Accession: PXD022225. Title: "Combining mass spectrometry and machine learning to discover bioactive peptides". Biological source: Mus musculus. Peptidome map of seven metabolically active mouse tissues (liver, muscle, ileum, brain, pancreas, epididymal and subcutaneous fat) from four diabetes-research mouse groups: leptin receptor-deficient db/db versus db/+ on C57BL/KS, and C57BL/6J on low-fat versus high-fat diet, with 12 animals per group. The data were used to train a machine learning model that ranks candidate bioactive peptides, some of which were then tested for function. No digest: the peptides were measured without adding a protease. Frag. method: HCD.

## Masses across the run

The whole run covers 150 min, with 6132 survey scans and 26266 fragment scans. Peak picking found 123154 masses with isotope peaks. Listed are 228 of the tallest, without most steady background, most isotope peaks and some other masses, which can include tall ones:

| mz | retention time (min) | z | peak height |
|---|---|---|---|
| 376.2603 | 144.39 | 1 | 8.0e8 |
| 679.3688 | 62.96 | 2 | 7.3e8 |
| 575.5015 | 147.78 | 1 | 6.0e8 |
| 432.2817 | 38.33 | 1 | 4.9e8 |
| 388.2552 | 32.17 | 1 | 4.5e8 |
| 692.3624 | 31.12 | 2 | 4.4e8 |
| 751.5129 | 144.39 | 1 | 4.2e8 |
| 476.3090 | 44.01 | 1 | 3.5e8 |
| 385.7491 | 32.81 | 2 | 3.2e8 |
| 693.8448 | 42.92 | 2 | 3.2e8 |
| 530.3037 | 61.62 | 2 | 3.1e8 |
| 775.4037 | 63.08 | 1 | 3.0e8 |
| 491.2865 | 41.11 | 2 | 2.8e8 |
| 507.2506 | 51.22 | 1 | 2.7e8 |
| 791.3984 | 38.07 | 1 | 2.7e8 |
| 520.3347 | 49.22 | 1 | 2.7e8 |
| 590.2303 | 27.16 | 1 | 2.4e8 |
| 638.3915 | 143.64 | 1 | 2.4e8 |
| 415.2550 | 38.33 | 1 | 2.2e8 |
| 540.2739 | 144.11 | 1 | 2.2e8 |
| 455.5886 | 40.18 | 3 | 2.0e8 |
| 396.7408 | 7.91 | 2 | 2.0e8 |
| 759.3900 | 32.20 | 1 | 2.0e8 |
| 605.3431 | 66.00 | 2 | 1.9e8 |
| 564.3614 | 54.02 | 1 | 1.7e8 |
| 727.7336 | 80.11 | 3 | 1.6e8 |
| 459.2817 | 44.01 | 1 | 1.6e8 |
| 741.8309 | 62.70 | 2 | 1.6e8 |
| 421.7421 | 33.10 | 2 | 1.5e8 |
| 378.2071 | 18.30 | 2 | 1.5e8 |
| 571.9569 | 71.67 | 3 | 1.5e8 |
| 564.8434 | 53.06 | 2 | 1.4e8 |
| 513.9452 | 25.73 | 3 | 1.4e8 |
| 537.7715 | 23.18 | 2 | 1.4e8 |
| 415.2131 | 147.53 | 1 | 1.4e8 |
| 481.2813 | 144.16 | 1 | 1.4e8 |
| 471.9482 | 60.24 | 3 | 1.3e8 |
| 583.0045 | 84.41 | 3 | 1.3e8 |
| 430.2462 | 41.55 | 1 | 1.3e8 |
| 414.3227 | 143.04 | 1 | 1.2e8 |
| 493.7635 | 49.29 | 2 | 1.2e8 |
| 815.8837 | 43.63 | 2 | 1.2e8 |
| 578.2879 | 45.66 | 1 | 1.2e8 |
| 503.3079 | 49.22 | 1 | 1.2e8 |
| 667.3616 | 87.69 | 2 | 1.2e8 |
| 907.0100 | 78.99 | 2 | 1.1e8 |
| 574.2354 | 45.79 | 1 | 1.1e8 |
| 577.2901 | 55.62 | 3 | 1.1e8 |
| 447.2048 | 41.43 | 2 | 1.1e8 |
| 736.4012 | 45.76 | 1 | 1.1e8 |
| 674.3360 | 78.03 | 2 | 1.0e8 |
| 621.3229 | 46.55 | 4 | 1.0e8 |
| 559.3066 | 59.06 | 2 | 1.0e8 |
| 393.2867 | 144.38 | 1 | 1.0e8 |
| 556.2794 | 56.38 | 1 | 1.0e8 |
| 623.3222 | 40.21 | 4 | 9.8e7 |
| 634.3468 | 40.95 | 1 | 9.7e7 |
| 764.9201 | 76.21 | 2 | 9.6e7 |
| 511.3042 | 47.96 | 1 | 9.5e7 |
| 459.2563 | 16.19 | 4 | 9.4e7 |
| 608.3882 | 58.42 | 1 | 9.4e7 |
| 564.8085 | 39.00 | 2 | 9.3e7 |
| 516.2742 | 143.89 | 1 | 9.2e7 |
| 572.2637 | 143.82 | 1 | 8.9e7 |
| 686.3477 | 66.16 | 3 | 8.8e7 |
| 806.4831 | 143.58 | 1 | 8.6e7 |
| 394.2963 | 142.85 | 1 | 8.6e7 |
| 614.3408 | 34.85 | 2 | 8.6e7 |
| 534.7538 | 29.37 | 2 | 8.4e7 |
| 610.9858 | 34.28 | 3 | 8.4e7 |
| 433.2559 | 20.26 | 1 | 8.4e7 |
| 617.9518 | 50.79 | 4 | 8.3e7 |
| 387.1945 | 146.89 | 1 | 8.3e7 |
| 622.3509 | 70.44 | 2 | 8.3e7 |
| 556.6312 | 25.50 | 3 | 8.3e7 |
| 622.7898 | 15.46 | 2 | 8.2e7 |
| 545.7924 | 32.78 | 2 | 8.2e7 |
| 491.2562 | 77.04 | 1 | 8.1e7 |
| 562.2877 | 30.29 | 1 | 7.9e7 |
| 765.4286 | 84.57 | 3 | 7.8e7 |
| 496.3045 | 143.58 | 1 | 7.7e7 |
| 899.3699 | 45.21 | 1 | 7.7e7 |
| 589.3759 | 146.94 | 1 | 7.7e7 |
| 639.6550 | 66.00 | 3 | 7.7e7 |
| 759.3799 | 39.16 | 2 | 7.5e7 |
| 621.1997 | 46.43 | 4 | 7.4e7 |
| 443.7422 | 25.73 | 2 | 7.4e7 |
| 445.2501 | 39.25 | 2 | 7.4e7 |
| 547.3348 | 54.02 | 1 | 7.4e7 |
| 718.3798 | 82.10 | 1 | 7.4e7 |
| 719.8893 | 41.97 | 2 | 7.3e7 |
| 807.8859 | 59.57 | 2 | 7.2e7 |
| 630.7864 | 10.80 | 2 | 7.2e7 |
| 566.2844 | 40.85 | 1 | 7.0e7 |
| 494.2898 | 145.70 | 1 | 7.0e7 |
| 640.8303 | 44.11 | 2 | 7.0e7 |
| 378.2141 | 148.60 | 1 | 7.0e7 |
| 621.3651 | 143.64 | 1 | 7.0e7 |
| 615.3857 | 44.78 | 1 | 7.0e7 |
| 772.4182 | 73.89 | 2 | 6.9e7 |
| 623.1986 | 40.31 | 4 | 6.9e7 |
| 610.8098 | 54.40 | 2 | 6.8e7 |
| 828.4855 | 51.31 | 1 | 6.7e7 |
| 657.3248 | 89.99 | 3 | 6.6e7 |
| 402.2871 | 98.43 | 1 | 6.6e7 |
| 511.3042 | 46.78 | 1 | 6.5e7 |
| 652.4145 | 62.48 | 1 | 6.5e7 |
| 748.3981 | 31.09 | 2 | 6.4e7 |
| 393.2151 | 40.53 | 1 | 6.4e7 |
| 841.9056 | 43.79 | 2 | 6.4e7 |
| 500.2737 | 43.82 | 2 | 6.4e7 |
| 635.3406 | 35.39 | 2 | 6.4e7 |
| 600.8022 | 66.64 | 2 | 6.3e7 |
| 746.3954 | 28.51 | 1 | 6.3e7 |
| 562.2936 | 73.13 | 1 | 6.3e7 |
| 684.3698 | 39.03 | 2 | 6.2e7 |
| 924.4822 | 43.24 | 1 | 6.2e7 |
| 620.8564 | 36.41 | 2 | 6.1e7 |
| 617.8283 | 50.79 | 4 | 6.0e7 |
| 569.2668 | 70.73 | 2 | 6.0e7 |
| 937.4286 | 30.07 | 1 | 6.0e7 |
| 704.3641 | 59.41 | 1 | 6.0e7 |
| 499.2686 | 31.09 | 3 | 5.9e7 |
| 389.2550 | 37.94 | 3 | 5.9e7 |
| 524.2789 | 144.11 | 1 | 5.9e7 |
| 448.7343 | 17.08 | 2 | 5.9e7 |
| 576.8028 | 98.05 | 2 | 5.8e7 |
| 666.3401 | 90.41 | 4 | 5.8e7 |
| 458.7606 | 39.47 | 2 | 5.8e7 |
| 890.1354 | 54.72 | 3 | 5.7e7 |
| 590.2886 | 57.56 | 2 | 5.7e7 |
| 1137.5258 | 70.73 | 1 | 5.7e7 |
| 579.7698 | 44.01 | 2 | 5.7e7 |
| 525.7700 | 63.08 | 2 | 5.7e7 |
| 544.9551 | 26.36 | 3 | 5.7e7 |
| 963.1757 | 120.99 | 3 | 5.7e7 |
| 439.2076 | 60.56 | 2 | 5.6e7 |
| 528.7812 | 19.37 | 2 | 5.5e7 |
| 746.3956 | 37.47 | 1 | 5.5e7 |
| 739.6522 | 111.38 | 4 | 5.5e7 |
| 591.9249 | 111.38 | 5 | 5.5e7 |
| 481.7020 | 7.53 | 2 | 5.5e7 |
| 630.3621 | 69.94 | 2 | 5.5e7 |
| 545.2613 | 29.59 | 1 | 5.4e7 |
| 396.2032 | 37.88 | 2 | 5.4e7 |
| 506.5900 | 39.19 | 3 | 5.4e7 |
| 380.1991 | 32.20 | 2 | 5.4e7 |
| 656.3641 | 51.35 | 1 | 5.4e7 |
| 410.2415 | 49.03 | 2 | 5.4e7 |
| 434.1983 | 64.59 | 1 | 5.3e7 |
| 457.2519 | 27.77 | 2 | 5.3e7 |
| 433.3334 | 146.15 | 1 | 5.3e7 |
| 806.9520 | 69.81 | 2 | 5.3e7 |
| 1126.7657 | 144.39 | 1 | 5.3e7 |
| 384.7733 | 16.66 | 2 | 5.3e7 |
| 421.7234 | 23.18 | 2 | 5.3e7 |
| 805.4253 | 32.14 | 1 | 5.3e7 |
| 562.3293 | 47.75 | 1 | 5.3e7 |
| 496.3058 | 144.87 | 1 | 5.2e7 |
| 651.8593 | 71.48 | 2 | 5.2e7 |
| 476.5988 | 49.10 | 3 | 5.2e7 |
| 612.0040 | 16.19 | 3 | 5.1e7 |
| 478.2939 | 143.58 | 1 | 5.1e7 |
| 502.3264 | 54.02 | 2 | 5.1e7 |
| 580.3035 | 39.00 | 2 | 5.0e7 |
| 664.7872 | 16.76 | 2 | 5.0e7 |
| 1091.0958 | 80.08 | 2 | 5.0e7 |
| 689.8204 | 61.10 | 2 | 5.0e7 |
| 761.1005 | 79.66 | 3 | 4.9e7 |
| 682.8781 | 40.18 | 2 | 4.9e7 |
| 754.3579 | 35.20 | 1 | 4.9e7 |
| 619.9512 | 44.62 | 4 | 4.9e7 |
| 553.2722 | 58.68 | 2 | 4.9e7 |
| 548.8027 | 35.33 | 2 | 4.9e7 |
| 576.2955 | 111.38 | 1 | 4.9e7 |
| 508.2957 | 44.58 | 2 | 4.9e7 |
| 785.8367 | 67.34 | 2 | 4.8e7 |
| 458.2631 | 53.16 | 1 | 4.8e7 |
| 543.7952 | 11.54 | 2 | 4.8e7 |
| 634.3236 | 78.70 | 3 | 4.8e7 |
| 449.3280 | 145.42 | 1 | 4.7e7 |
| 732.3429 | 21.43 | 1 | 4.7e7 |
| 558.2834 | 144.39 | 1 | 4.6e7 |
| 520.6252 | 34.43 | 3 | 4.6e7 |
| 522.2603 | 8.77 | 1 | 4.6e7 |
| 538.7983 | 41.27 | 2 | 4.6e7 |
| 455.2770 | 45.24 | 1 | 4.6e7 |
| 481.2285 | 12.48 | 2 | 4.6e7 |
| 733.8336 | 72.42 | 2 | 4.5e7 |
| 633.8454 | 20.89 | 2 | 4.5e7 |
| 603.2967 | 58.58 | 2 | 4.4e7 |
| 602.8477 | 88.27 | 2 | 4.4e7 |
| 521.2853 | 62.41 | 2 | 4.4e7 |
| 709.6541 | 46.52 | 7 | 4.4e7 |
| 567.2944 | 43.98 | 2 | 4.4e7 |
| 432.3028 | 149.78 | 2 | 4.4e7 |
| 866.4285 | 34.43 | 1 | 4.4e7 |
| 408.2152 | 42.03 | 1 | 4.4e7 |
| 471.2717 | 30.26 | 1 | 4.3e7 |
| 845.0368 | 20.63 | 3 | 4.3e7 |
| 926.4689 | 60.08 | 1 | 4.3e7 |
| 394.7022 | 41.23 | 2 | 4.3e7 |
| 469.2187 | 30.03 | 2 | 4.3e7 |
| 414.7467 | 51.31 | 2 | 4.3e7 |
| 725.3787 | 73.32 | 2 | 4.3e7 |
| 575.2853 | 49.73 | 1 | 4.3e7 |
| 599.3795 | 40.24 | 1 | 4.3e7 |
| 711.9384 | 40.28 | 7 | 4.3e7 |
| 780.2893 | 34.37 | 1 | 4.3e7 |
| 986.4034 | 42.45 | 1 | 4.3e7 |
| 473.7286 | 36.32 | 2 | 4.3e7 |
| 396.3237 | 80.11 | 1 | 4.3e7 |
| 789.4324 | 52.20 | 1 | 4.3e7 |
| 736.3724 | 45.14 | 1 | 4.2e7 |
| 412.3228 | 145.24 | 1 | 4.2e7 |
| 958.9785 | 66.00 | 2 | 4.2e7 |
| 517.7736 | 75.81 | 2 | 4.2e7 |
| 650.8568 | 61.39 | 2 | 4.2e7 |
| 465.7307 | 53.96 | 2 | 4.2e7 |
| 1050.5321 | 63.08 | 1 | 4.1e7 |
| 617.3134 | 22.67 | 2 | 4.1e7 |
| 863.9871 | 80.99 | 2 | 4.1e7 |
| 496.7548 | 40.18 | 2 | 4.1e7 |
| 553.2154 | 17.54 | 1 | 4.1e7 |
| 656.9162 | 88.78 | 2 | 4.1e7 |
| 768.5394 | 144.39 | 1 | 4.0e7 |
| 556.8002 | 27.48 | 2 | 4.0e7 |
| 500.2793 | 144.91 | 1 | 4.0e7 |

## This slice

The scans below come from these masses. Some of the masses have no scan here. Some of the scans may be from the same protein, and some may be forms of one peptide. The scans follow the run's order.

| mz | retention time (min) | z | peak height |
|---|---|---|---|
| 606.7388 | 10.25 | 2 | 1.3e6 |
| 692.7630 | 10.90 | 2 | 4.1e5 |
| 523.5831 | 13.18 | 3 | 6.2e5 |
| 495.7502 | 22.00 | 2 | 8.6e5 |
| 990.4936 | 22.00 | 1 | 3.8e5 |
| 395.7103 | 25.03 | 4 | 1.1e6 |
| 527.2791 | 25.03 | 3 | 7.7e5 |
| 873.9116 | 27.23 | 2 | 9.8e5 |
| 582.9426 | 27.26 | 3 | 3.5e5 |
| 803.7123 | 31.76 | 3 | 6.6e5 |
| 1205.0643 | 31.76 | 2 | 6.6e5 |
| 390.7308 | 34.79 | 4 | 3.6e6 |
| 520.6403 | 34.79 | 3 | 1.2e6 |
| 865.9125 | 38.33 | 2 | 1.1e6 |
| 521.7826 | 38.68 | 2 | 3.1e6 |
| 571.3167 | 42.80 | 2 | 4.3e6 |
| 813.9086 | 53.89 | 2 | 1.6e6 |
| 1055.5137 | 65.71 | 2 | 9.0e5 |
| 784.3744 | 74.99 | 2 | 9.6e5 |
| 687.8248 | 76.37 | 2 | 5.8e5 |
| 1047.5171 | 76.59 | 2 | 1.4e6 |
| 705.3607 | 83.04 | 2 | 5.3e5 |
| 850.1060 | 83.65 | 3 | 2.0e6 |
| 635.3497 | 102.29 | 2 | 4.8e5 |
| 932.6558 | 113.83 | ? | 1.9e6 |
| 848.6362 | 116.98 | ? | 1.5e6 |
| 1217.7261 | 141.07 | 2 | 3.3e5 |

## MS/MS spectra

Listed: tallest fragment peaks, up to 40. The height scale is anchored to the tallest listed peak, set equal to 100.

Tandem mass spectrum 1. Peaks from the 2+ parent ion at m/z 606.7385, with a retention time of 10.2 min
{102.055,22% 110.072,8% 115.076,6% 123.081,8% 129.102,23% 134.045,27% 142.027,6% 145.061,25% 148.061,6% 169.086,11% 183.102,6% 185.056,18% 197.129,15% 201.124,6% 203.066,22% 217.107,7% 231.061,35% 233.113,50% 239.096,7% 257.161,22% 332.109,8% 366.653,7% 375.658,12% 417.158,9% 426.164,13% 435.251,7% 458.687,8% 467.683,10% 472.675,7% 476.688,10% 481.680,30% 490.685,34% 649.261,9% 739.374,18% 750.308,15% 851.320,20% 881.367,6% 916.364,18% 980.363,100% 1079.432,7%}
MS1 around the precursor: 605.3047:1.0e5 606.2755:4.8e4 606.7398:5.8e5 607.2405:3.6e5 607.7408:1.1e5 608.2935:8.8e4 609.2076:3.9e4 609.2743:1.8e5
Possible peptides:
1. DDTSRM[Oxidation]EEVD, 99%
Fragment ions:
{102.055,22%[Imm-E] 110.072,8%[unknown] 115.076,6%[unknown] 123.081,8%[unknown] 129.102,23%[unknown] 134.045,27%[y1] 142.027,6%[unknown] 145.061,25%[unknown] 148.061,6%[unknown] 169.086,11%[unknown] 183.102,6%[unknown] 185.056,18%[unknown] 197.129,15%[unknown] 201.124,6%[unknown] 203.066,22%[a2] 217.107,7%[unknown] 231.061,35%[b2] 233.113,50%[y2] 239.096,7%[unknown] 257.161,22%[unknown] 332.109,8%[b3] 366.653,7%[unknown] 375.658,12%[unknown] 417.158,9%[b7-H2O²⁺] 426.164,13%[b7²⁺] 435.251,7%[unknown] 458.687,8%[unknown] 467.683,10%[unknown] 472.675,7%[unknown] 476.688,10%[unknown] 481.680,30%[b8-H2O²⁺] 490.685,34%[b8²⁺] 649.261,9%[unknown] 739.374,18%[unknown] 750.308,15%[unknown] 851.320,20%[b7] 881.367,6%[y7] 916.364,18%[b8-CH4SO] 980.363,100%[b8] 1079.432,7%[b9]}

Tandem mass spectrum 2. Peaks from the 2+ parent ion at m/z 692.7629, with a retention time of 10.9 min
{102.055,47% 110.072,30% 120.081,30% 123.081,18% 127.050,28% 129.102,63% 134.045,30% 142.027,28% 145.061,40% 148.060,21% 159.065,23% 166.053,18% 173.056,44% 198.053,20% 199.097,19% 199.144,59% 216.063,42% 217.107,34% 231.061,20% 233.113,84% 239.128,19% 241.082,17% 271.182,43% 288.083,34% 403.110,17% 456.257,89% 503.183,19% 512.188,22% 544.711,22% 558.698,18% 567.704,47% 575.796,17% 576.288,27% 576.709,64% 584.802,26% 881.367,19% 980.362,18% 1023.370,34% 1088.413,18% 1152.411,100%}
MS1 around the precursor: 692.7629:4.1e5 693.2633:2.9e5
Against scan 1, the neutral mass is about 172.05 Da heavier. Recurring here: scan 1's y1, y2 and y7. Moved by the same mass, divided by the ion's charge: that scan's b2 to 403.110 (b4 here), b7 to 1023.370 (b9 here), b7²⁺ to 512.188 (b9²⁺ here), b8 to 1152.411 (b10 here), b8²⁺ to 576.709 (b10²⁺ here).
Possible peptides:
1. GDDDTSRM[Oxidation]EEVD, 99%
Fragment ions:
{102.055,47%[Imm-E] 110.072,30%[unknown] 120.081,30%[unknown] 123.081,18%[unknown] 127.050,28%[unknown] 129.102,63%[unknown] 134.045,30%[y1] 142.027,28%[unknown] 145.061,40%[a2] 148.060,21%[unknown] 159.065,23%[unknown] 166.053,18%[unknown] 173.056,44%[b2] 198.053,20%[unknown] 199.097,19%[unknown] 199.144,59%[unknown] 216.063,42%[unknown] 217.107,34%[unknown] 231.061,20%[internal DD] 233.113,84%[y2] 239.128,19%[unknown] 241.082,17%[unknown] 271.182,43%[unknown] 288.083,34%[b3] 403.110,17%[b4] 456.257,89%[unknown] 503.183,19%[b9-H2O²⁺] 512.188,22%[b9²⁺] 544.711,22%[unknown] 558.698,18%[unknown] 567.704,47%[b10-H2O²⁺] 575.796,17%[unknown] 576.288,27%[unknown] 576.709,64%[b10²⁺] 584.802,26%[unknown] 881.367,19%[y7] 980.362,18%[unknown] 1023.370,34%[b9] 1088.413,18%[b10-CH4SO] 1152.411,100%[b10]}

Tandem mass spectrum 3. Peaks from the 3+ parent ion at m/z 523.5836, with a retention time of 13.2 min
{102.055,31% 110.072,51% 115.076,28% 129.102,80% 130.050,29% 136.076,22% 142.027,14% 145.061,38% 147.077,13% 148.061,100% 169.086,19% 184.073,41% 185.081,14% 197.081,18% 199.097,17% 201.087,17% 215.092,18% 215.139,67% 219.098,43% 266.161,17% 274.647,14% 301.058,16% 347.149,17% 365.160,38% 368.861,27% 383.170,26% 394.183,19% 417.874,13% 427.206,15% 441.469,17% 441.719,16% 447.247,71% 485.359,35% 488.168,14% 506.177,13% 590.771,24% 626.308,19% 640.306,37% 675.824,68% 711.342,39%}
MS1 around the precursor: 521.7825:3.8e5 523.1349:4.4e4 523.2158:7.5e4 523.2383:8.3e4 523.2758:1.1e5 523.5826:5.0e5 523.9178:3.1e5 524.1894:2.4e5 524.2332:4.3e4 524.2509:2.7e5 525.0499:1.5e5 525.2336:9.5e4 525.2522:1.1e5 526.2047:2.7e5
Possible peptides: no peptide assigned

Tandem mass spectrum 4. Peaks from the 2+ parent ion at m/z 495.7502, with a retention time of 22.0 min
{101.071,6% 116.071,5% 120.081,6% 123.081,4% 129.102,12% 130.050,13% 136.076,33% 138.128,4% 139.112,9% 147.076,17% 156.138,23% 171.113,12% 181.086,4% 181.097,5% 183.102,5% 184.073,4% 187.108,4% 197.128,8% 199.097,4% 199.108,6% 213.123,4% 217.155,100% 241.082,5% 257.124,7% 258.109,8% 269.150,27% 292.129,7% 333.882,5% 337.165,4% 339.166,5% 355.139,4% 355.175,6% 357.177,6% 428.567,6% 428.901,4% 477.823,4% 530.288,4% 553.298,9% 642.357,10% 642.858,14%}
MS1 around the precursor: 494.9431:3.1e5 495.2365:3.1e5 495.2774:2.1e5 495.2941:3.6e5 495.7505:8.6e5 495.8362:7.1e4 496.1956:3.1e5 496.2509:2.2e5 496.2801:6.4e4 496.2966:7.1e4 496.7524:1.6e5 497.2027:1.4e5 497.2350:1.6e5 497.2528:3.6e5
Possible peptides:
1. PTSAPVYQQ, 90%
Fragment ions:
{101.071,6%[Imm-Q] 116.071,5%[unknown] 120.081,6%[unknown] 123.081,4%[unknown] 129.102,12%[unknown] 130.050,13%[y1-NH3] 136.076,33%[Imm-Y] 138.128,4%[unknown] 139.112,9%[unknown] 147.076,17%[y1] 156.138,23%[unknown] 171.113,12%[a2] 181.086,4%[unknown] 181.097,5%[b2-H2O] 183.102,5%[unknown] 184.073,4%[unknown] 187.108,4%[unknown] 197.128,8%[unknown] 199.097,4%[unknown] 199.108,6%[b2] 213.123,4%[unknown] 217.155,100%[unknown] 241.082,5%[unknown] 257.124,7%[y2-H2O] 258.109,8%[y2-NH3] 269.150,27%[unknown] 292.129,7%[unknown] 333.882,5%[unknown] 337.165,4%[unknown] 339.166,5%[b4-H2O] 355.139,4%[unknown] 355.175,6%[unknown] 357.177,6%[b4] 428.567,6%[unknown] 428.901,4%[unknown] 477.823,4%[unknown] 530.288,4%[unknown] 553.298,9%[b6] 642.357,10%[unknown] 642.858,14%[unknown]}

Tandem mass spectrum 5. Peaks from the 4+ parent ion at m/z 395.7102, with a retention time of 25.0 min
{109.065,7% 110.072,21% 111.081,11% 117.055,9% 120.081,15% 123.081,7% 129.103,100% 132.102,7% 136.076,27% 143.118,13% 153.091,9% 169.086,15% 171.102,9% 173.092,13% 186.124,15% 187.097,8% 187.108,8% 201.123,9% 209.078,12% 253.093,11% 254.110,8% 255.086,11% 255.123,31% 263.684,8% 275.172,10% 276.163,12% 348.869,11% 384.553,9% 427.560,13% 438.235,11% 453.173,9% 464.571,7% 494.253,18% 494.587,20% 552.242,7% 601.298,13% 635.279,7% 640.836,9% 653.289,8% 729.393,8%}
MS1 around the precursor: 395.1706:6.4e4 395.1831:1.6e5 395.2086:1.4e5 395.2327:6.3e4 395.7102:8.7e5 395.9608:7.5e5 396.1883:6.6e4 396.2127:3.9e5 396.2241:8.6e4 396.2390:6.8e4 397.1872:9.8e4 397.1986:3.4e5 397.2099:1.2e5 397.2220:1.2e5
Possible peptides:
1. VAEHDVTVKYYGKA, 95%
Fragment ions:
{109.065,7%[unknown] 110.072,21%[Imm-H] 111.081,11%[unknown] 117.055,9%[unknown] 120.081,15%[unknown] 123.081,7%[unknown] 129.103,100%[unknown] 132.102,7%[unknown] 136.076,27%[Imm-Y] 143.118,13%[a2] 153.091,9%[unknown] 169.086,15%[unknown] 171.102,9%[unknown] 173.092,13%[unknown] 186.124,15%[unknown] 187.097,8%[unknown] 187.108,8%[unknown] 201.123,9%[y2-NH3] 209.078,12%[unknown] 253.093,11%[unknown] 254.110,8%[unknown] 255.086,11%[unknown] 255.123,31%[unknown] 263.684,8%[unknown] 275.172,10%[y3] 276.163,12%[unknown] 348.869,11%[unknown] 384.553,9%[unknown] 427.560,13%[y11³⁺] 438.235,11%[y4] 453.173,9%[internal AEHD] 464.571,7%[unknown] 494.253,18%[y13³⁺] 494.587,20%[y13³⁺ M+1] 552.242,7%[b5] 601.298,13%[y5] 635.279,7%[unknown] 640.836,9%[y11²⁺] 653.289,8%[unknown] 729.393,8%[y6]}

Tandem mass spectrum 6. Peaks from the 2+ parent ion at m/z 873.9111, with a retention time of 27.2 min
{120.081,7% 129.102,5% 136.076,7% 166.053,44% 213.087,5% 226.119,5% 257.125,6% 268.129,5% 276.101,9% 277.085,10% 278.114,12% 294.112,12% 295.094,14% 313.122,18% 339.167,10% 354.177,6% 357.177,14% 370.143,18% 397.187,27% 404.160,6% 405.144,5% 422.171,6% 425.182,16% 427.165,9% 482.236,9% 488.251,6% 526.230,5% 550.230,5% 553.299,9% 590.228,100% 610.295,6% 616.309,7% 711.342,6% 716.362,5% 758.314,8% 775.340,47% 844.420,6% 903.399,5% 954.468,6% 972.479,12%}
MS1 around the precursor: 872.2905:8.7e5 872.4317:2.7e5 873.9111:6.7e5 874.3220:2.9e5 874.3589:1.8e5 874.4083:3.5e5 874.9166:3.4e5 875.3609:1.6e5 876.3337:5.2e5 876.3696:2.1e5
Compared with scan 4, the neutral mass is about 756.32 Da heavier. Recurring here: scan 4's b4 and b6. Shifted by that mass: scan 4's y1 to 903.399 (y7 here).
Possible peptides:
1. PTSAPVYQQPQQQQM[Oxidation], 99%
Fragment ions:
{120.081,7%[unknown] 129.102,5%[unknown] 136.076,7%[Imm-Y] 166.053,44%[y1] 213.087,5%[unknown] 226.119,5%[internal QP] 257.125,6%[internal QQ] 268.129,5%[b3-H2O] 276.101,9%[y2-H2O] 277.085,10%[y2-NH3] 278.114,12%[unknown] 294.112,12%[y2] 295.094,14%[unknown] 313.122,18%[unknown] 339.167,10%[b4-H2O] 354.177,6%[internal QQP] 357.177,14%[b4] 370.143,18%[unknown] 397.187,27%[unknown] 404.160,6%[y3-H2O] 405.144,5%[y3-NH3] 422.171,6%[y3] 425.182,16%[unknown] 427.165,9%[unknown] 482.236,9%[internal QQPQ] 488.251,6%[internal PVYQ] 526.230,5%[unknown] 550.230,5%[y4] 553.299,9%[b6] 590.228,100%[unknown] 610.295,6%[internal PQQQQ] 616.309,7%[internal PVYQQ] 711.342,6%[y6-CH4SO] 716.362,5%[b7] 758.314,8%[y6-NH3] 775.340,47%[y6] 844.420,6%[b8] 903.399,5%[y7] 954.468,6%[b9-H2O] 972.479,12%[b9]}

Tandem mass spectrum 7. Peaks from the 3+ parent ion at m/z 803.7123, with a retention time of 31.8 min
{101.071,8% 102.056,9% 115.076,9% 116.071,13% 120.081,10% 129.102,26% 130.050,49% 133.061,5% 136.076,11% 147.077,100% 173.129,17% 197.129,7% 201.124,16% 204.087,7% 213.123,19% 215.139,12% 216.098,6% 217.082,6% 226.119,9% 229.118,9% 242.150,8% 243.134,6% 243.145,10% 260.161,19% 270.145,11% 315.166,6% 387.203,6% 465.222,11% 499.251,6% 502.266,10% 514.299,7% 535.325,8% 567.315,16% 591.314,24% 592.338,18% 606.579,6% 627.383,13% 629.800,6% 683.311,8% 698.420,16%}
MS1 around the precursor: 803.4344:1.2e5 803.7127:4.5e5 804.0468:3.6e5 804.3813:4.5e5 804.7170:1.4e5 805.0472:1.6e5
Possible peptides:
1. SINKALASETNGTDSNGSNSSNIQ, 90%
Fragment ions:
{101.071,8%[Imm-Q] 102.056,9%[Imm-E] 115.076,9%[unknown] 116.071,13%[unknown] 120.081,10%[unknown] 129.102,26%[unknown] 130.050,49%[y1-NH3] 133.061,5%[unknown] 136.076,11%[unknown] 147.077,100%[y1] 173.129,17%[a2] 197.129,7%[unknown] 201.124,16%[b2] 204.087,7%[unknown] 213.123,19%[unknown] 215.139,12%[unknown] 216.098,6%[internal TN] 217.082,6%[internal SE] 226.119,9%[unknown] 229.118,9%[unknown] 242.150,8%[y2-H2O] 243.134,6%[y2-NH3] 243.145,10%[internal NK] 260.161,19%[y2] 270.145,11%[unknown] 315.166,6%[b3] 387.203,6%[unknown] 465.222,11%[unknown] 499.251,6%[unknown] 502.266,10%[unknown] 514.299,7%[b5] 535.325,8%[unknown] 567.315,16%[unknown] 591.314,24%[unknown] 592.338,18%[unknown] 606.579,6%[unknown] 627.383,13%[b6] 629.800,6%[unknown] 683.311,8%[unknown] 698.420,16%[b7]}

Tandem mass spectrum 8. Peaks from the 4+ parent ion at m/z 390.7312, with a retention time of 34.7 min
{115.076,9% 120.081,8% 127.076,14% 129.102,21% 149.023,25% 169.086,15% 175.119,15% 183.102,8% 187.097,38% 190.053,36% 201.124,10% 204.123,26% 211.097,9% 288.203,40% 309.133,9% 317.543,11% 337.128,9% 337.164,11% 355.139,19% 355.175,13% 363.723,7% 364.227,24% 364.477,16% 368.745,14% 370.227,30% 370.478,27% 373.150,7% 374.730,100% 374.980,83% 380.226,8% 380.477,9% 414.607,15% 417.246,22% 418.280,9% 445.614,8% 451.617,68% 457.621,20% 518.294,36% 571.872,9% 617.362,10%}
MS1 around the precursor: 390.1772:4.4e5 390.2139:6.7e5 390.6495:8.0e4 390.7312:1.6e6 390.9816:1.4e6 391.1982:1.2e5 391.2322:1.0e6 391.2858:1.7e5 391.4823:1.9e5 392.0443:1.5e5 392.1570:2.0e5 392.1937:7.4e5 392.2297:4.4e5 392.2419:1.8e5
Possible peptides:
1. [Acetyl]-M[Oxidation]EVKRLKVTELR, 99%
Fragment ions:
{115.076,9%[unknown] 120.081,8%[unknown] 127.076,14%[unknown] 129.102,21%[unknown] 149.023,25%[unknown] 169.086,15%[unknown] 175.119,15%[y1] 183.102,8%[unknown] 187.097,38%[unknown] 190.053,36%[b1] 201.124,10%[unknown] 204.123,26%[unknown] 211.097,9%[unknown] 288.203,40%[y2] 309.133,9%[unknown] 317.543,11%[unknown] 337.128,9%[unknown] 337.164,11%[unknown] 355.139,19%[unknown] 355.175,13%[unknown] 363.723,7%[unknown] 364.227,24%[y6-H2O²⁺] 364.477,16%[unknown] 368.745,14%[unknown] 370.227,30%[unknown] 370.478,27%[unknown] 373.150,7%[unknown] 374.730,100%[precursor-CH4SO⁴⁺] 374.980,83%[precursor-CH4SO⁴⁺ M+1] 380.226,8%[unknown] 380.477,9%[unknown] 414.607,15%[y10³⁺] 417.246,22%[y3] 418.280,9%[unknown] 445.614,8%[unknown] 451.617,68%[unknown] 457.621,20%[y11³⁺] 518.294,36%[y4] 571.872,9%[y9²⁺] 617.362,10%[y5]}

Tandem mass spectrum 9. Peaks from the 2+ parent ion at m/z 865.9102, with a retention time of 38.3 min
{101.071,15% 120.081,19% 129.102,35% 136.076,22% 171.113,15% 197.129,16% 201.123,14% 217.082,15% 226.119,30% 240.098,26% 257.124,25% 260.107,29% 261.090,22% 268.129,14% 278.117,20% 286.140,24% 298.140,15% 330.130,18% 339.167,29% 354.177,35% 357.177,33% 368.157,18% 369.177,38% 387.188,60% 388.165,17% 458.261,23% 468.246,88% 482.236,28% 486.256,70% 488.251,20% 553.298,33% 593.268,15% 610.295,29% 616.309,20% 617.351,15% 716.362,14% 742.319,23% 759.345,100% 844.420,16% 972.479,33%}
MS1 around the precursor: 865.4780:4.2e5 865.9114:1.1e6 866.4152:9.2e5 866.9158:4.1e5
Against scan 6, the neutral mass is about 16.00 Da lighter. Shared peaks include scan 6's b4, b6, b7, b8 and b9. Moved by the same mass: scan 6's y2 to 278.117, y6 to 759.345.
Possible peptides:
1. PTSAPVYQQPQQQQM, 90%
Fragment ions:
{101.071,15%[Imm-Q] 120.081,19%[unknown] 129.102,35%[unknown] 136.076,22%[Imm-Y] 171.113,15%[a2] 197.129,16%[unknown] 201.123,14%[unknown] 217.082,15%[unknown] 226.119,30%[unknown] 240.098,26%[unknown] 257.124,25%[unknown] 260.107,29%[y2-H2O] 261.090,22%[y2-NH3] 268.129,14%[b3-H2O] 278.117,20%[y2] 286.140,24%[b3] 298.140,15%[unknown] 330.130,18%[unknown] 339.167,29%[b4-H2O] 354.177,35%[internal QQP] 357.177,33%[b4] 368.157,18%[unknown] 369.177,38%[unknown] 387.188,60%[unknown] 388.165,17%[y3-H2O] 458.261,23%[unknown] 468.246,88%[unknown] 482.236,28%[internal QQPQ] 486.256,70%[unknown] 488.251,20%[internal PVYQ] 553.298,33%[b6] 593.268,15%[unknown] 610.295,29%[internal PQQQQ] 616.309,20%[internal PVYQQ] 617.351,15%[unknown] 716.362,14%[b7] 742.319,23%[y6-NH3] 759.345,100%[y6] 844.420,16%[b8] 972.479,33%[b9]}

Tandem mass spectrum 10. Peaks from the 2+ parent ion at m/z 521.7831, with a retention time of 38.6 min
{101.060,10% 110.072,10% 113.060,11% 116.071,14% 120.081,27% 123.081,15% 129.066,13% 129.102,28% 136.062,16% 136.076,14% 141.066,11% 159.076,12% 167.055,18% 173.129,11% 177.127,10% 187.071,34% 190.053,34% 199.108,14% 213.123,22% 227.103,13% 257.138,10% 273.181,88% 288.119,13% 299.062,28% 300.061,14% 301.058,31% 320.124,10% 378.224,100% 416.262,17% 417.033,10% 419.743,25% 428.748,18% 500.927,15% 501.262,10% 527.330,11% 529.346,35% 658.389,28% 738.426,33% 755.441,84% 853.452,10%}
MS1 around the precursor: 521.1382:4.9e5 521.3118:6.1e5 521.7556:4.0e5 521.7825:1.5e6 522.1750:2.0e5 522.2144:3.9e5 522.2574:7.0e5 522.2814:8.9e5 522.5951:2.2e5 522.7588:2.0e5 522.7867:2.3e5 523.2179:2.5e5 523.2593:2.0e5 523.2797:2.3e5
Possible peptides:
1. ADTPELQRI, 99%
Fragment ions:
{101.060,10%[unknown] 110.072,10%[unknown] 113.060,11%[unknown] 116.071,14%[unknown] 120.081,27%[unknown] 123.081,15%[unknown] 129.066,13%[unknown] 129.102,28%[unknown] 136.062,16%[unknown] 136.076,14%[unknown] 141.066,11%[unknown] 159.076,12%[a2] 167.055,18%[unknown] 173.129,11%[unknown] 177.127,10%[unknown] 187.071,34%[b2] 190.053,34%[unknown] 199.108,14%[internal TP] 213.123,22%[unknown] 227.103,13%[internal PE] 257.138,10%[unknown] 273.181,88%[unknown] 288.119,13%[b3] 299.062,28%[unknown] 300.061,14%[unknown] 301.058,31%[unknown] 320.124,10%[unknown] 378.224,100%[y6²⁺] 416.262,17%[y3] 417.033,10%[unknown] 419.743,25%[y7-H2O²⁺] 428.748,18%[y7²⁺] 500.927,15%[unknown] 501.262,10%[unknown] 527.330,11%[unknown] 529.346,35%[y4] 658.389,28%[y5] 738.426,33%[unknown] 755.441,84%[y6] 853.452,10%[unknown]}

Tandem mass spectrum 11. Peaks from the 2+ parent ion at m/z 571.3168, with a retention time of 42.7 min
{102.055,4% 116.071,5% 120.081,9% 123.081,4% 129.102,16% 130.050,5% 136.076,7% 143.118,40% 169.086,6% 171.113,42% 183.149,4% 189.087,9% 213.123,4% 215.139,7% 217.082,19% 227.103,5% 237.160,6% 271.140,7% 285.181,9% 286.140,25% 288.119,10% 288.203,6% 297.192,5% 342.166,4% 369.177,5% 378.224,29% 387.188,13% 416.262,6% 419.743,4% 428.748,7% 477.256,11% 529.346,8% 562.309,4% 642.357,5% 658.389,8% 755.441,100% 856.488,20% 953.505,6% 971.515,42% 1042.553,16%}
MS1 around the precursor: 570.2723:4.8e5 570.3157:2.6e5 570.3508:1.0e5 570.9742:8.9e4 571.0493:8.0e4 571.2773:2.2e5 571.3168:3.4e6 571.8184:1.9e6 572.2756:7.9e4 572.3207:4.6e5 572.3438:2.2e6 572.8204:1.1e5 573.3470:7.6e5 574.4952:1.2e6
Against scan 10, this peptide measures about 99.07 Da heavier. Shared peaks include that scan's y3, y4, y5, y6, y6²⁺ and y7²⁺. Shifted by that mass: scan 10's b2 to 286.140 (b3 here), b3 to 387.188 (b4 here).
Possible peptides:
1. VADTPELQRI, 99%
Fragment ions:
{102.055,4%[Imm-E] 116.071,5%[unknown] 120.081,9%[unknown] 123.081,4%[unknown] 129.102,16%[unknown] 130.050,5%[unknown] 136.076,7%[unknown] 143.118,40%[a2] 169.086,6%[unknown] 171.113,42%[b2] 183.149,4%[unknown] 189.087,9%[internal DT-CO] 213.123,4%[unknown] 215.139,7%[unknown] 217.082,19%[internal DT] 227.103,5%[internal PE] 237.160,6%[unknown] 271.140,7%[unknown] 285.181,9%[unknown] 286.140,25%[b3] 288.119,10%[internal ADT] 288.203,6%[y2] 297.192,5%[unknown] 342.166,4%[unknown] 369.177,5%[b4-H2O] 378.224,29%[y6²⁺] 387.188,13%[b4] 416.262,6%[y3] 419.743,4%[y7-H2O²⁺] 428.748,7%[y7²⁺] 477.256,11%[y8-H2O²⁺] 529.346,8%[y4] 562.309,4%[precursor-H2O²⁺] 642.357,5%[unknown] 658.389,8%[y5] 755.441,100%[y6] 856.488,20%[y7] 953.505,6%[y8-H2O] 971.515,42%[y8] 1042.553,16%[y9]}

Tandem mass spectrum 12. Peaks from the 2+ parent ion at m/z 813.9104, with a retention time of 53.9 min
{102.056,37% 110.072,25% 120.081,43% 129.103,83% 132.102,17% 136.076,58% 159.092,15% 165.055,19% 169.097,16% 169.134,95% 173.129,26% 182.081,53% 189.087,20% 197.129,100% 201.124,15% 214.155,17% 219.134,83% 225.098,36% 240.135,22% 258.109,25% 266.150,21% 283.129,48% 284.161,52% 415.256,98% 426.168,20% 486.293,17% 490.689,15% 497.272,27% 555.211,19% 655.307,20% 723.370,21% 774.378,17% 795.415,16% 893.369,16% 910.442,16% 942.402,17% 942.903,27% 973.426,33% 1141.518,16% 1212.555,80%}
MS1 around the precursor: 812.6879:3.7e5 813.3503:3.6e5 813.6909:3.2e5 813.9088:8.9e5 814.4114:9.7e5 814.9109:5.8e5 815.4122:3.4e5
Possible peptides:
1. TSSYGGYKEPAAPVSI, 90%
Fragment ions:
{102.056,37%[Imm-E] 110.072,25%[unknown] 120.081,43%[unknown] 129.103,83%[unknown] 132.102,17%[y1] 136.076,58%[Imm-Y] 159.092,15%[unknown] 165.055,19%[unknown] 169.097,16%[unknown] 169.134,95%[unknown] 173.129,26%[unknown] 182.081,53%[unknown] 189.087,20%[b2] 197.129,100%[unknown] 201.124,15%[y2-H2O] 214.155,17%[unknown] 219.134,83%[y2] 225.098,36%[unknown] 240.135,22%[internal PAA] 258.109,25%[b3-H2O] 266.150,21%[internal PVS-H2O] 283.129,48%[unknown] 284.161,52%[internal PVS] 415.256,98%[y4] 426.168,20%[unknown] 486.293,17%[y5] 490.689,15%[unknown] 497.272,27%[unknown] 555.211,19%[unknown] 655.307,20%[b13²⁺] 723.370,21%[unknown] 774.378,17%[unknown] 795.415,16%[unknown] 893.369,16%[unknown] 910.442,16%[unknown] 942.402,17%[unknown] 942.903,27%[unknown] 973.426,33%[b9] 1141.518,16%[b11] 1212.555,80%[b12]}

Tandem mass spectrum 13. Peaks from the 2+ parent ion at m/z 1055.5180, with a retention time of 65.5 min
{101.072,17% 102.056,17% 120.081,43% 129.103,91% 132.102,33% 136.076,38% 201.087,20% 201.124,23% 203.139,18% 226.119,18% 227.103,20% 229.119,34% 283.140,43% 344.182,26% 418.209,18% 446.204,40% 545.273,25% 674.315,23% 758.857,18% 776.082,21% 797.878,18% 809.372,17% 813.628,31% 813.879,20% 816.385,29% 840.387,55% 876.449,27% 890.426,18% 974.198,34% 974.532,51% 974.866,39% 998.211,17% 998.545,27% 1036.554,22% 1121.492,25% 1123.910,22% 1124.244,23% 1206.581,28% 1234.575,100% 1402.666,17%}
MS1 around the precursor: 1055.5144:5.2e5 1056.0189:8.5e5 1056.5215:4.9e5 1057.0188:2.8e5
Possible peptides:
1. GTVERTGDTGM[Oxidation]LPANYVEAI, 90%
Fragment ions:
{101.072,17%[unknown] 102.056,17%[Imm-E] 120.081,43%[unknown] 129.103,91%[unknown] 132.102,33%[y1] 136.076,38%[Imm-Y] 201.087,20%[unknown] 201.124,23%[unknown] 203.139,18%[y2] 226.119,18%[unknown] 227.103,20%[unknown] 229.119,34%[unknown] 283.140,43%[internal PAN] 344.182,26%[unknown] 418.209,18%[unknown] 446.204,40%[internal PANY] 545.273,25%[internal PANYV] 674.315,23%[internal PANYVE] 758.857,18%[b15²⁺] 776.082,21%[unknown] 797.878,18%[unknown] 809.372,17%[unknown] 813.628,31%[unknown] 813.879,20%[unknown] 816.385,29%[b8] 840.387,55%[b16²⁺] 876.449,27%[y8] 890.426,18%[unknown] 974.198,34%[unknown] 974.532,51%[unknown] 974.866,39%[unknown] 998.211,17%[unknown] 998.545,27%[unknown] 1036.554,22%[unknown] 1121.492,25%[b11] 1123.910,22%[unknown] 1124.244,23%[unknown] 1206.581,28%[a12] 1234.575,100%[b12] 1402.666,17%[b14]}

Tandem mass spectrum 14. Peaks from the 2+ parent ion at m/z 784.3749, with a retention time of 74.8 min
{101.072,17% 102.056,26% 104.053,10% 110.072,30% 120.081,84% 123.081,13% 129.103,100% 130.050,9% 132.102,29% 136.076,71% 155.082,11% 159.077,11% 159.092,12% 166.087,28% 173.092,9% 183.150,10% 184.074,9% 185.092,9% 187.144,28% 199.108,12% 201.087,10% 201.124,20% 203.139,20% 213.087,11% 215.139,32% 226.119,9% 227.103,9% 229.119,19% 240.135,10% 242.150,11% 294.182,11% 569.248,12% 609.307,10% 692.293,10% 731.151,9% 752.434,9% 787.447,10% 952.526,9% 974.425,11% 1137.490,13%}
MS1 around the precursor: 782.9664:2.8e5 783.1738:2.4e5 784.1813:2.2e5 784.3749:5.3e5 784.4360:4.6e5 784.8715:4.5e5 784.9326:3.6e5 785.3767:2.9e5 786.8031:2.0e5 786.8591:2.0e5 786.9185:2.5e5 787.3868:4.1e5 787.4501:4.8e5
Relative to scan 13, the neutral mass is about 542.29 Da lighter. Shared peaks include that scan's y1 and y2. Shifted by that mass: scan 13's b12 to 692.293 (b7 here).
Possible peptides:
1. TGDTGM[Oxidation]LPANYVEAI, 90%
Fragment ions:
{101.072,17%[unknown] 102.056,26%[Imm-E] 104.053,10%[Imm-M] 110.072,30%[unknown] 120.081,84%[unknown] 123.081,13%[unknown] 129.103,100%[unknown] 130.050,9%[unknown] 132.102,29%[y1] 136.076,71%[Imm-Y] 155.082,11%[unknown] 159.077,11%[b2] 159.092,12%[unknown] 166.087,28%[unknown] 173.092,9%[unknown] 183.150,10%[unknown] 184.074,9%[unknown] 185.092,9%[unknown] 187.144,28%[unknown] 199.108,12%[unknown] 201.087,10%[unknown] 201.124,20%[unknown] 203.139,20%[y2] 213.087,11%[unknown] 215.139,32%[unknown] 226.119,9%[unknown] 227.103,9%[unknown] 229.119,19%[unknown] 240.135,10%[unknown] 242.150,11%[unknown] 294.182,11%[unknown] 569.248,12%[unknown] 609.307,10%[unknown] 692.293,10%[b7] 731.151,9%[unknown] 752.434,9%[unknown] 787.447,10%[unknown] 952.526,9%[unknown] 974.425,11%[b10] 1137.490,13%[b11]}

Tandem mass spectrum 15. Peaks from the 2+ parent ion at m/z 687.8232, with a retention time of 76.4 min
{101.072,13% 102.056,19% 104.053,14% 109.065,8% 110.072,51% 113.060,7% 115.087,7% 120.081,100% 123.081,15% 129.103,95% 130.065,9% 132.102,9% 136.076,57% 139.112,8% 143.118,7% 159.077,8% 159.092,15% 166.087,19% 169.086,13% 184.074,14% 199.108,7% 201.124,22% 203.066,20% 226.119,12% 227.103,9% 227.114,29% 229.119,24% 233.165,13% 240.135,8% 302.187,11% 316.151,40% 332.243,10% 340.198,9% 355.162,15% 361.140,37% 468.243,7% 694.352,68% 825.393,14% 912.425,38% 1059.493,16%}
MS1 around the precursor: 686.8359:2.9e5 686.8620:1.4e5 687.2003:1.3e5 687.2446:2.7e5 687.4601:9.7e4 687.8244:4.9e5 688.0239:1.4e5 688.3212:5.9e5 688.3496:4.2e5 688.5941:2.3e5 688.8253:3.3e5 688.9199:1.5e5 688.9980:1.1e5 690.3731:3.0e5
Possible peptides:
1. SDLFSMPEQLHA, 99%
Fragment ions:
{101.072,13%[Imm-Q] 102.056,19%[Imm-E] 104.053,14%[Imm-M] 109.065,8%[unknown] 110.072,51%[Imm-H] 113.060,7%[unknown] 115.087,7%[unknown] 120.081,100%[Imm-F] 123.081,15%[unknown] 129.103,95%[unknown] 130.065,9%[unknown] 132.102,9%[unknown] 136.076,57%[unknown] 139.112,8%[unknown] 143.118,7%[unknown] 159.077,8%[unknown] 159.092,15%[unknown] 166.087,19%[unknown] 169.086,13%[unknown] 184.074,14%[unknown] 199.108,7%[internal PE-CO] 201.124,22%[internal DL-CO] 203.066,20%[b2] 226.119,12%[unknown] 227.103,9%[internal PE] 227.114,29%[y2] 229.119,24%[internal DL] 233.165,13%[unknown] 240.135,8%[unknown] 302.187,11%[unknown] 316.151,40%[b3] 332.243,10%[unknown] 340.198,9%[y3] 355.162,15%[internal PEQ] 361.140,37%[unknown] 468.243,7%[internal PEQL] 694.352,68%[y6] 825.393,14%[y7] 912.425,38%[y8] 1059.493,16%[y9]}

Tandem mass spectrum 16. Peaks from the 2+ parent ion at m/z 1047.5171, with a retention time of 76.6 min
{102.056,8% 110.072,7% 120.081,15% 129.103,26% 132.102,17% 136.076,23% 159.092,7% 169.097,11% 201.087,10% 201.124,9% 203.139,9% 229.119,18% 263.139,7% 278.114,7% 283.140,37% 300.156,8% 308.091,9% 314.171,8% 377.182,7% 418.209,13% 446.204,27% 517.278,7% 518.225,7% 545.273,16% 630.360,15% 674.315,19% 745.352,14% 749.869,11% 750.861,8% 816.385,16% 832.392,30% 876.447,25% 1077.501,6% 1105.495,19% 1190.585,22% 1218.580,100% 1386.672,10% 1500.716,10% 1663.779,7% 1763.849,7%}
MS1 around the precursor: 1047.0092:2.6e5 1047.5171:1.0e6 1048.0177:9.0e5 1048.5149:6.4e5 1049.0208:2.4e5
Relative to scan 13, the neutral mass is about 16.00 Da lighter. Shared peaks include that scan's b8, y1, y2 and y8. Shifted by that mass, divided by the ion's charge: that scan's b11 to 1105.495, b12 to 1218.580, b14 to 1386.672, b15²⁺ to 750.861, b16²⁺ to 832.392.
Possible peptides:
1. GTVERTGDTGMLPANYVEAI, 90%
Fragment ions:
{102.056,8%[Imm-E] 110.072,7%[unknown] 120.081,15%[unknown] 129.103,26%[unknown] 132.102,17%[y1] 136.076,23%[Imm-Y] 159.092,7%[unknown] 169.097,11%[internal PA] 201.087,10%[internal EA] 201.124,9%[internal TV] 203.139,9%[y2] 229.119,18%[internal VE] 263.139,7%[internal YV] 278.114,7%[internal NY] 283.140,37%[internal PAN] 300.156,8%[internal VEA] 308.091,9%[unknown] 314.171,8%[y3-H2O] 377.182,7%[internal NYV] 418.209,13%[unknown] 446.204,27%[internal PANY] 517.278,7%[unknown] 518.225,7%[unknown] 545.273,16%[internal PANYV] 630.360,15%[unknown] 674.315,19%[internal PANYVE] 745.352,14%[unknown] 749.869,11%[unknown] 750.861,8%[b15²⁺] 816.385,16%[b8] 832.392,30%[b16²⁺] 876.447,25%[y8] 1077.501,6%[a11] 1105.495,19%[b11] 1190.585,22%[a12] 1218.580,100%[b12] 1386.672,10%[b14] 1500.716,10%[b15] 1663.779,7%[b16] 1763.849,7%[unknown]}

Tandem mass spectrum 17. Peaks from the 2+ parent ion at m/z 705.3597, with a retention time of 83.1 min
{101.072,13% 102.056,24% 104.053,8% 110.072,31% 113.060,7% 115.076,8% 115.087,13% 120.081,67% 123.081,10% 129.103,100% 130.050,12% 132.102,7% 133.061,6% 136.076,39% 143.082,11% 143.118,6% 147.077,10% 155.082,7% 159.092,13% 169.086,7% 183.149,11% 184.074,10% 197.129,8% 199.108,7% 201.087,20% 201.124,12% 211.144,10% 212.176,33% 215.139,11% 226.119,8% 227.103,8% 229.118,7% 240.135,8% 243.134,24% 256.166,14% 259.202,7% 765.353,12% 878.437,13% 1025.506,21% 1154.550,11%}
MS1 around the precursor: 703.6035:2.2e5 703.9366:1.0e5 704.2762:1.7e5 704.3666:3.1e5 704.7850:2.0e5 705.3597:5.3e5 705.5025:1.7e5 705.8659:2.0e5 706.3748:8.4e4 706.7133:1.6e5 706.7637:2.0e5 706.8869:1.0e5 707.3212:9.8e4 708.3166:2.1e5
Possible peptides:
1. AALEFLNRFEEA, 90%
Fragment ions:
{101.072,13%[unknown] 102.056,24%[Imm-E] 104.053,8%[unknown] 110.072,31%[unknown] 113.060,7%[unknown] 115.076,8%[unknown] 115.087,13%[a2] 120.081,67%[Imm-F] 123.081,10%[unknown] 129.103,100%[unknown] 130.050,12%[unknown] 132.102,7%[unknown] 133.061,6%[unknown] 136.076,39%[unknown] 143.082,11%[b2] 143.118,6%[unknown] 147.077,10%[unknown] 155.082,7%[unknown] 159.092,13%[unknown] 169.086,7%[unknown] 183.149,11%[unknown] 184.074,10%[unknown] 197.129,8%[unknown] 199.108,7%[unknown] 201.087,20%[y2-H2O] 201.124,12%[unknown] 211.144,10%[unknown] 212.176,33%[unknown] 215.139,11%[unknown] 226.119,8%[unknown] 227.103,8%[unknown] 229.118,7%[unknown] 240.135,8%[unknown] 243.134,24%[unknown] 256.166,14%[b3] 259.202,7%[unknown] 765.353,12%[y6] 878.437,13%[y7] 1025.506,21%[y8] 1154.550,11%[y9]}

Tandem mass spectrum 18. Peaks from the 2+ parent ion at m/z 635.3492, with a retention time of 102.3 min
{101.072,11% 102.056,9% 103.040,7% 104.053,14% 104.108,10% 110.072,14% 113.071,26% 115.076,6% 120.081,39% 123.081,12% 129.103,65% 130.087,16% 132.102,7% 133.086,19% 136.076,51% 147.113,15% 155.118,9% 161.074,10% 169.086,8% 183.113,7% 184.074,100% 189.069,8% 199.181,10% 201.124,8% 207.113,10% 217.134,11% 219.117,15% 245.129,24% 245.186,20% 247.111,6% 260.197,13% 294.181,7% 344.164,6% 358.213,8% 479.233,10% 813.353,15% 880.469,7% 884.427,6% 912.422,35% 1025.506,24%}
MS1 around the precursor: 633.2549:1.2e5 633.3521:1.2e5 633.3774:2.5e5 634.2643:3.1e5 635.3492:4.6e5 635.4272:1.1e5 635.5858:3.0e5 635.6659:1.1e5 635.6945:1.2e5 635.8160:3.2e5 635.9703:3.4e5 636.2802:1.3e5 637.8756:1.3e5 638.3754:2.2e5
Possible peptides:
1. DLDHGFAGVILI, 90%
Fragment ions:
{101.072,11%[unknown] 102.056,9%[unknown] 103.040,7%[unknown] 104.053,14%[unknown] 104.108,10%[unknown] 110.072,14%[Imm-H] 113.071,26%[unknown] 115.076,6%[unknown] 120.081,39%[Imm-F] 123.081,12%[unknown] 129.103,65%[unknown] 130.087,16%[unknown] 132.102,7%[y1] 133.086,19%[unknown] 136.076,51%[unknown] 147.113,15%[unknown] 155.118,9%[unknown] 161.074,10%[unknown] 169.086,8%[unknown] 183.113,7%[unknown] 184.074,100%[unknown] 189.069,8%[unknown] 199.181,10%[unknown] 201.124,8%[a2] 207.113,10%[unknown] 217.134,11%[unknown] 219.117,15%[unknown] 245.129,24%[unknown] 245.186,20%[y2] 247.111,6%[unknown] 260.197,13%[unknown] 294.181,7%[unknown] 344.164,6%[unknown] 358.213,8%[unknown] 479.233,10%[unknown] 813.353,15%[b8] 880.469,7%[unknown] 884.427,6%[a9] 912.422,35%[b9] 1025.506,24%[b10]}

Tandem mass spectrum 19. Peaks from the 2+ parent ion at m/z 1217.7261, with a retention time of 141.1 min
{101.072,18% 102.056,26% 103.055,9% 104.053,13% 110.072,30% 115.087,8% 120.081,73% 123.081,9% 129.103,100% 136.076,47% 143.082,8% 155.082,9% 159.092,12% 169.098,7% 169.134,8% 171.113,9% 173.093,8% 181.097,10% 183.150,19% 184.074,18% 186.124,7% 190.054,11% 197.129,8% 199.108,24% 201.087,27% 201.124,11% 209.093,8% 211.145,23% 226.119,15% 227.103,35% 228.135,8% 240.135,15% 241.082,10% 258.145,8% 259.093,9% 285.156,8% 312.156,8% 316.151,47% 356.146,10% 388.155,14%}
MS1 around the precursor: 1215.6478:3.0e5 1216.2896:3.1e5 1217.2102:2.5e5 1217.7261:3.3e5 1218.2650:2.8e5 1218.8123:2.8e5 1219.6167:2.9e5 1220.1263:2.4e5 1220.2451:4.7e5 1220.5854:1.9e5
Possible peptides: no peptide assigned

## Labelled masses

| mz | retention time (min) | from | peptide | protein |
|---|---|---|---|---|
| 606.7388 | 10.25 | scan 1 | DDTSRM[Oxidation]EEVD | Hsp90aa1 |
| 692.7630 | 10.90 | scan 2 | GDDDTSRM[Oxidation]EEVD | Hsp90aa1 |
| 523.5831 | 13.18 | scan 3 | unknown | - |
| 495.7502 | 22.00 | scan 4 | PTSAPVYQQ | Lasp1 |
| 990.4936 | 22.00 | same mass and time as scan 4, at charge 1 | PTSAPVYQQ | Lasp1 |
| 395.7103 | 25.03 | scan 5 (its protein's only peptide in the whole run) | VAEHDVTVKYYGKA | Pm20d2 (rests on one peptide) |
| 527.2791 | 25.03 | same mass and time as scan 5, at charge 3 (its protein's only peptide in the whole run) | VAEHDVTVKYYGKA | Pm20d2 (rests on one peptide) |
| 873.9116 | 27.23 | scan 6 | PTSAPVYQQPQQQQM[Oxidation] | Lasp1 |
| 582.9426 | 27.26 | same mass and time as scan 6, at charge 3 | PTSAPVYQQPQQQQM[Oxidation] | Lasp1 |
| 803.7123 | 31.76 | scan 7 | SINKALASETNGTDSNGSNSSNIQ | Ppp3ca |
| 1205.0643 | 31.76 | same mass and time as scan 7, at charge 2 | SINKALASETNGTDSNGSNSSNIQ | Ppp3ca |
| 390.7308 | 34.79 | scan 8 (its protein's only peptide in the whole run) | [Acetyl]-M[Oxidation]EVKRLKVTELR | Hnrnpul2 (rests on one peptide) |
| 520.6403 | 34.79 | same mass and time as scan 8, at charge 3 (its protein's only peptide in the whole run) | [Acetyl]-M[Oxidation]EVKRLKVTELR | Hnrnpul2 (rests on one peptide) |
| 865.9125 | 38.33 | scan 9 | PTSAPVYQQPQQQQM | Lasp1 |
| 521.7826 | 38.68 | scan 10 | ADTPELQRI | Lasp1 |
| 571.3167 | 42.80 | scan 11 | VADTPELQRI | Lasp1 |
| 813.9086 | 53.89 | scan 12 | TSSYGGYKEPAAPVSI | Lasp1 |
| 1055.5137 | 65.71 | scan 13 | GTVERTGDTGM[Oxidation]LPANYVEAI | Lasp1 |
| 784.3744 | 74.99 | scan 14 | TGDTGM[Oxidation]LPANYVEAI | Lasp1 |
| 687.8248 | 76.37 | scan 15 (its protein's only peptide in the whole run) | SDLFSMPEQLHA | Fam171b (rests on one peptide) |
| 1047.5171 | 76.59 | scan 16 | GTVERTGDTGMLPANYVEAI | Lasp1 |
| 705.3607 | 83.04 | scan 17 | AALEFLNRFEEA | Stip1 |
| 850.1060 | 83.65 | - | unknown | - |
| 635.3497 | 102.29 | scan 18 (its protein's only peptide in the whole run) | DLDHGFAGVILI | Capzb (rests on one peptide) |
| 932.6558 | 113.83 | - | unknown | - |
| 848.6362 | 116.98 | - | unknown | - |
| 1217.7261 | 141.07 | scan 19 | unknown | - |

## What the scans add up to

- Scans 1 and 2: 2 peptides of Heat shock protein HSP 90-alpha (Hsp90aa1, P07901). These scans cover residues 722-733 of its 733 residues.
- Scans 4, 6, 9, 10, 11, 12, 13, 14 and 16: 7 peptides of LIM and SH3 domain protein 1 (Lasp1, Q61792). These scans cover residues 101-110, 167-197 and 244-263 of its 263 residues.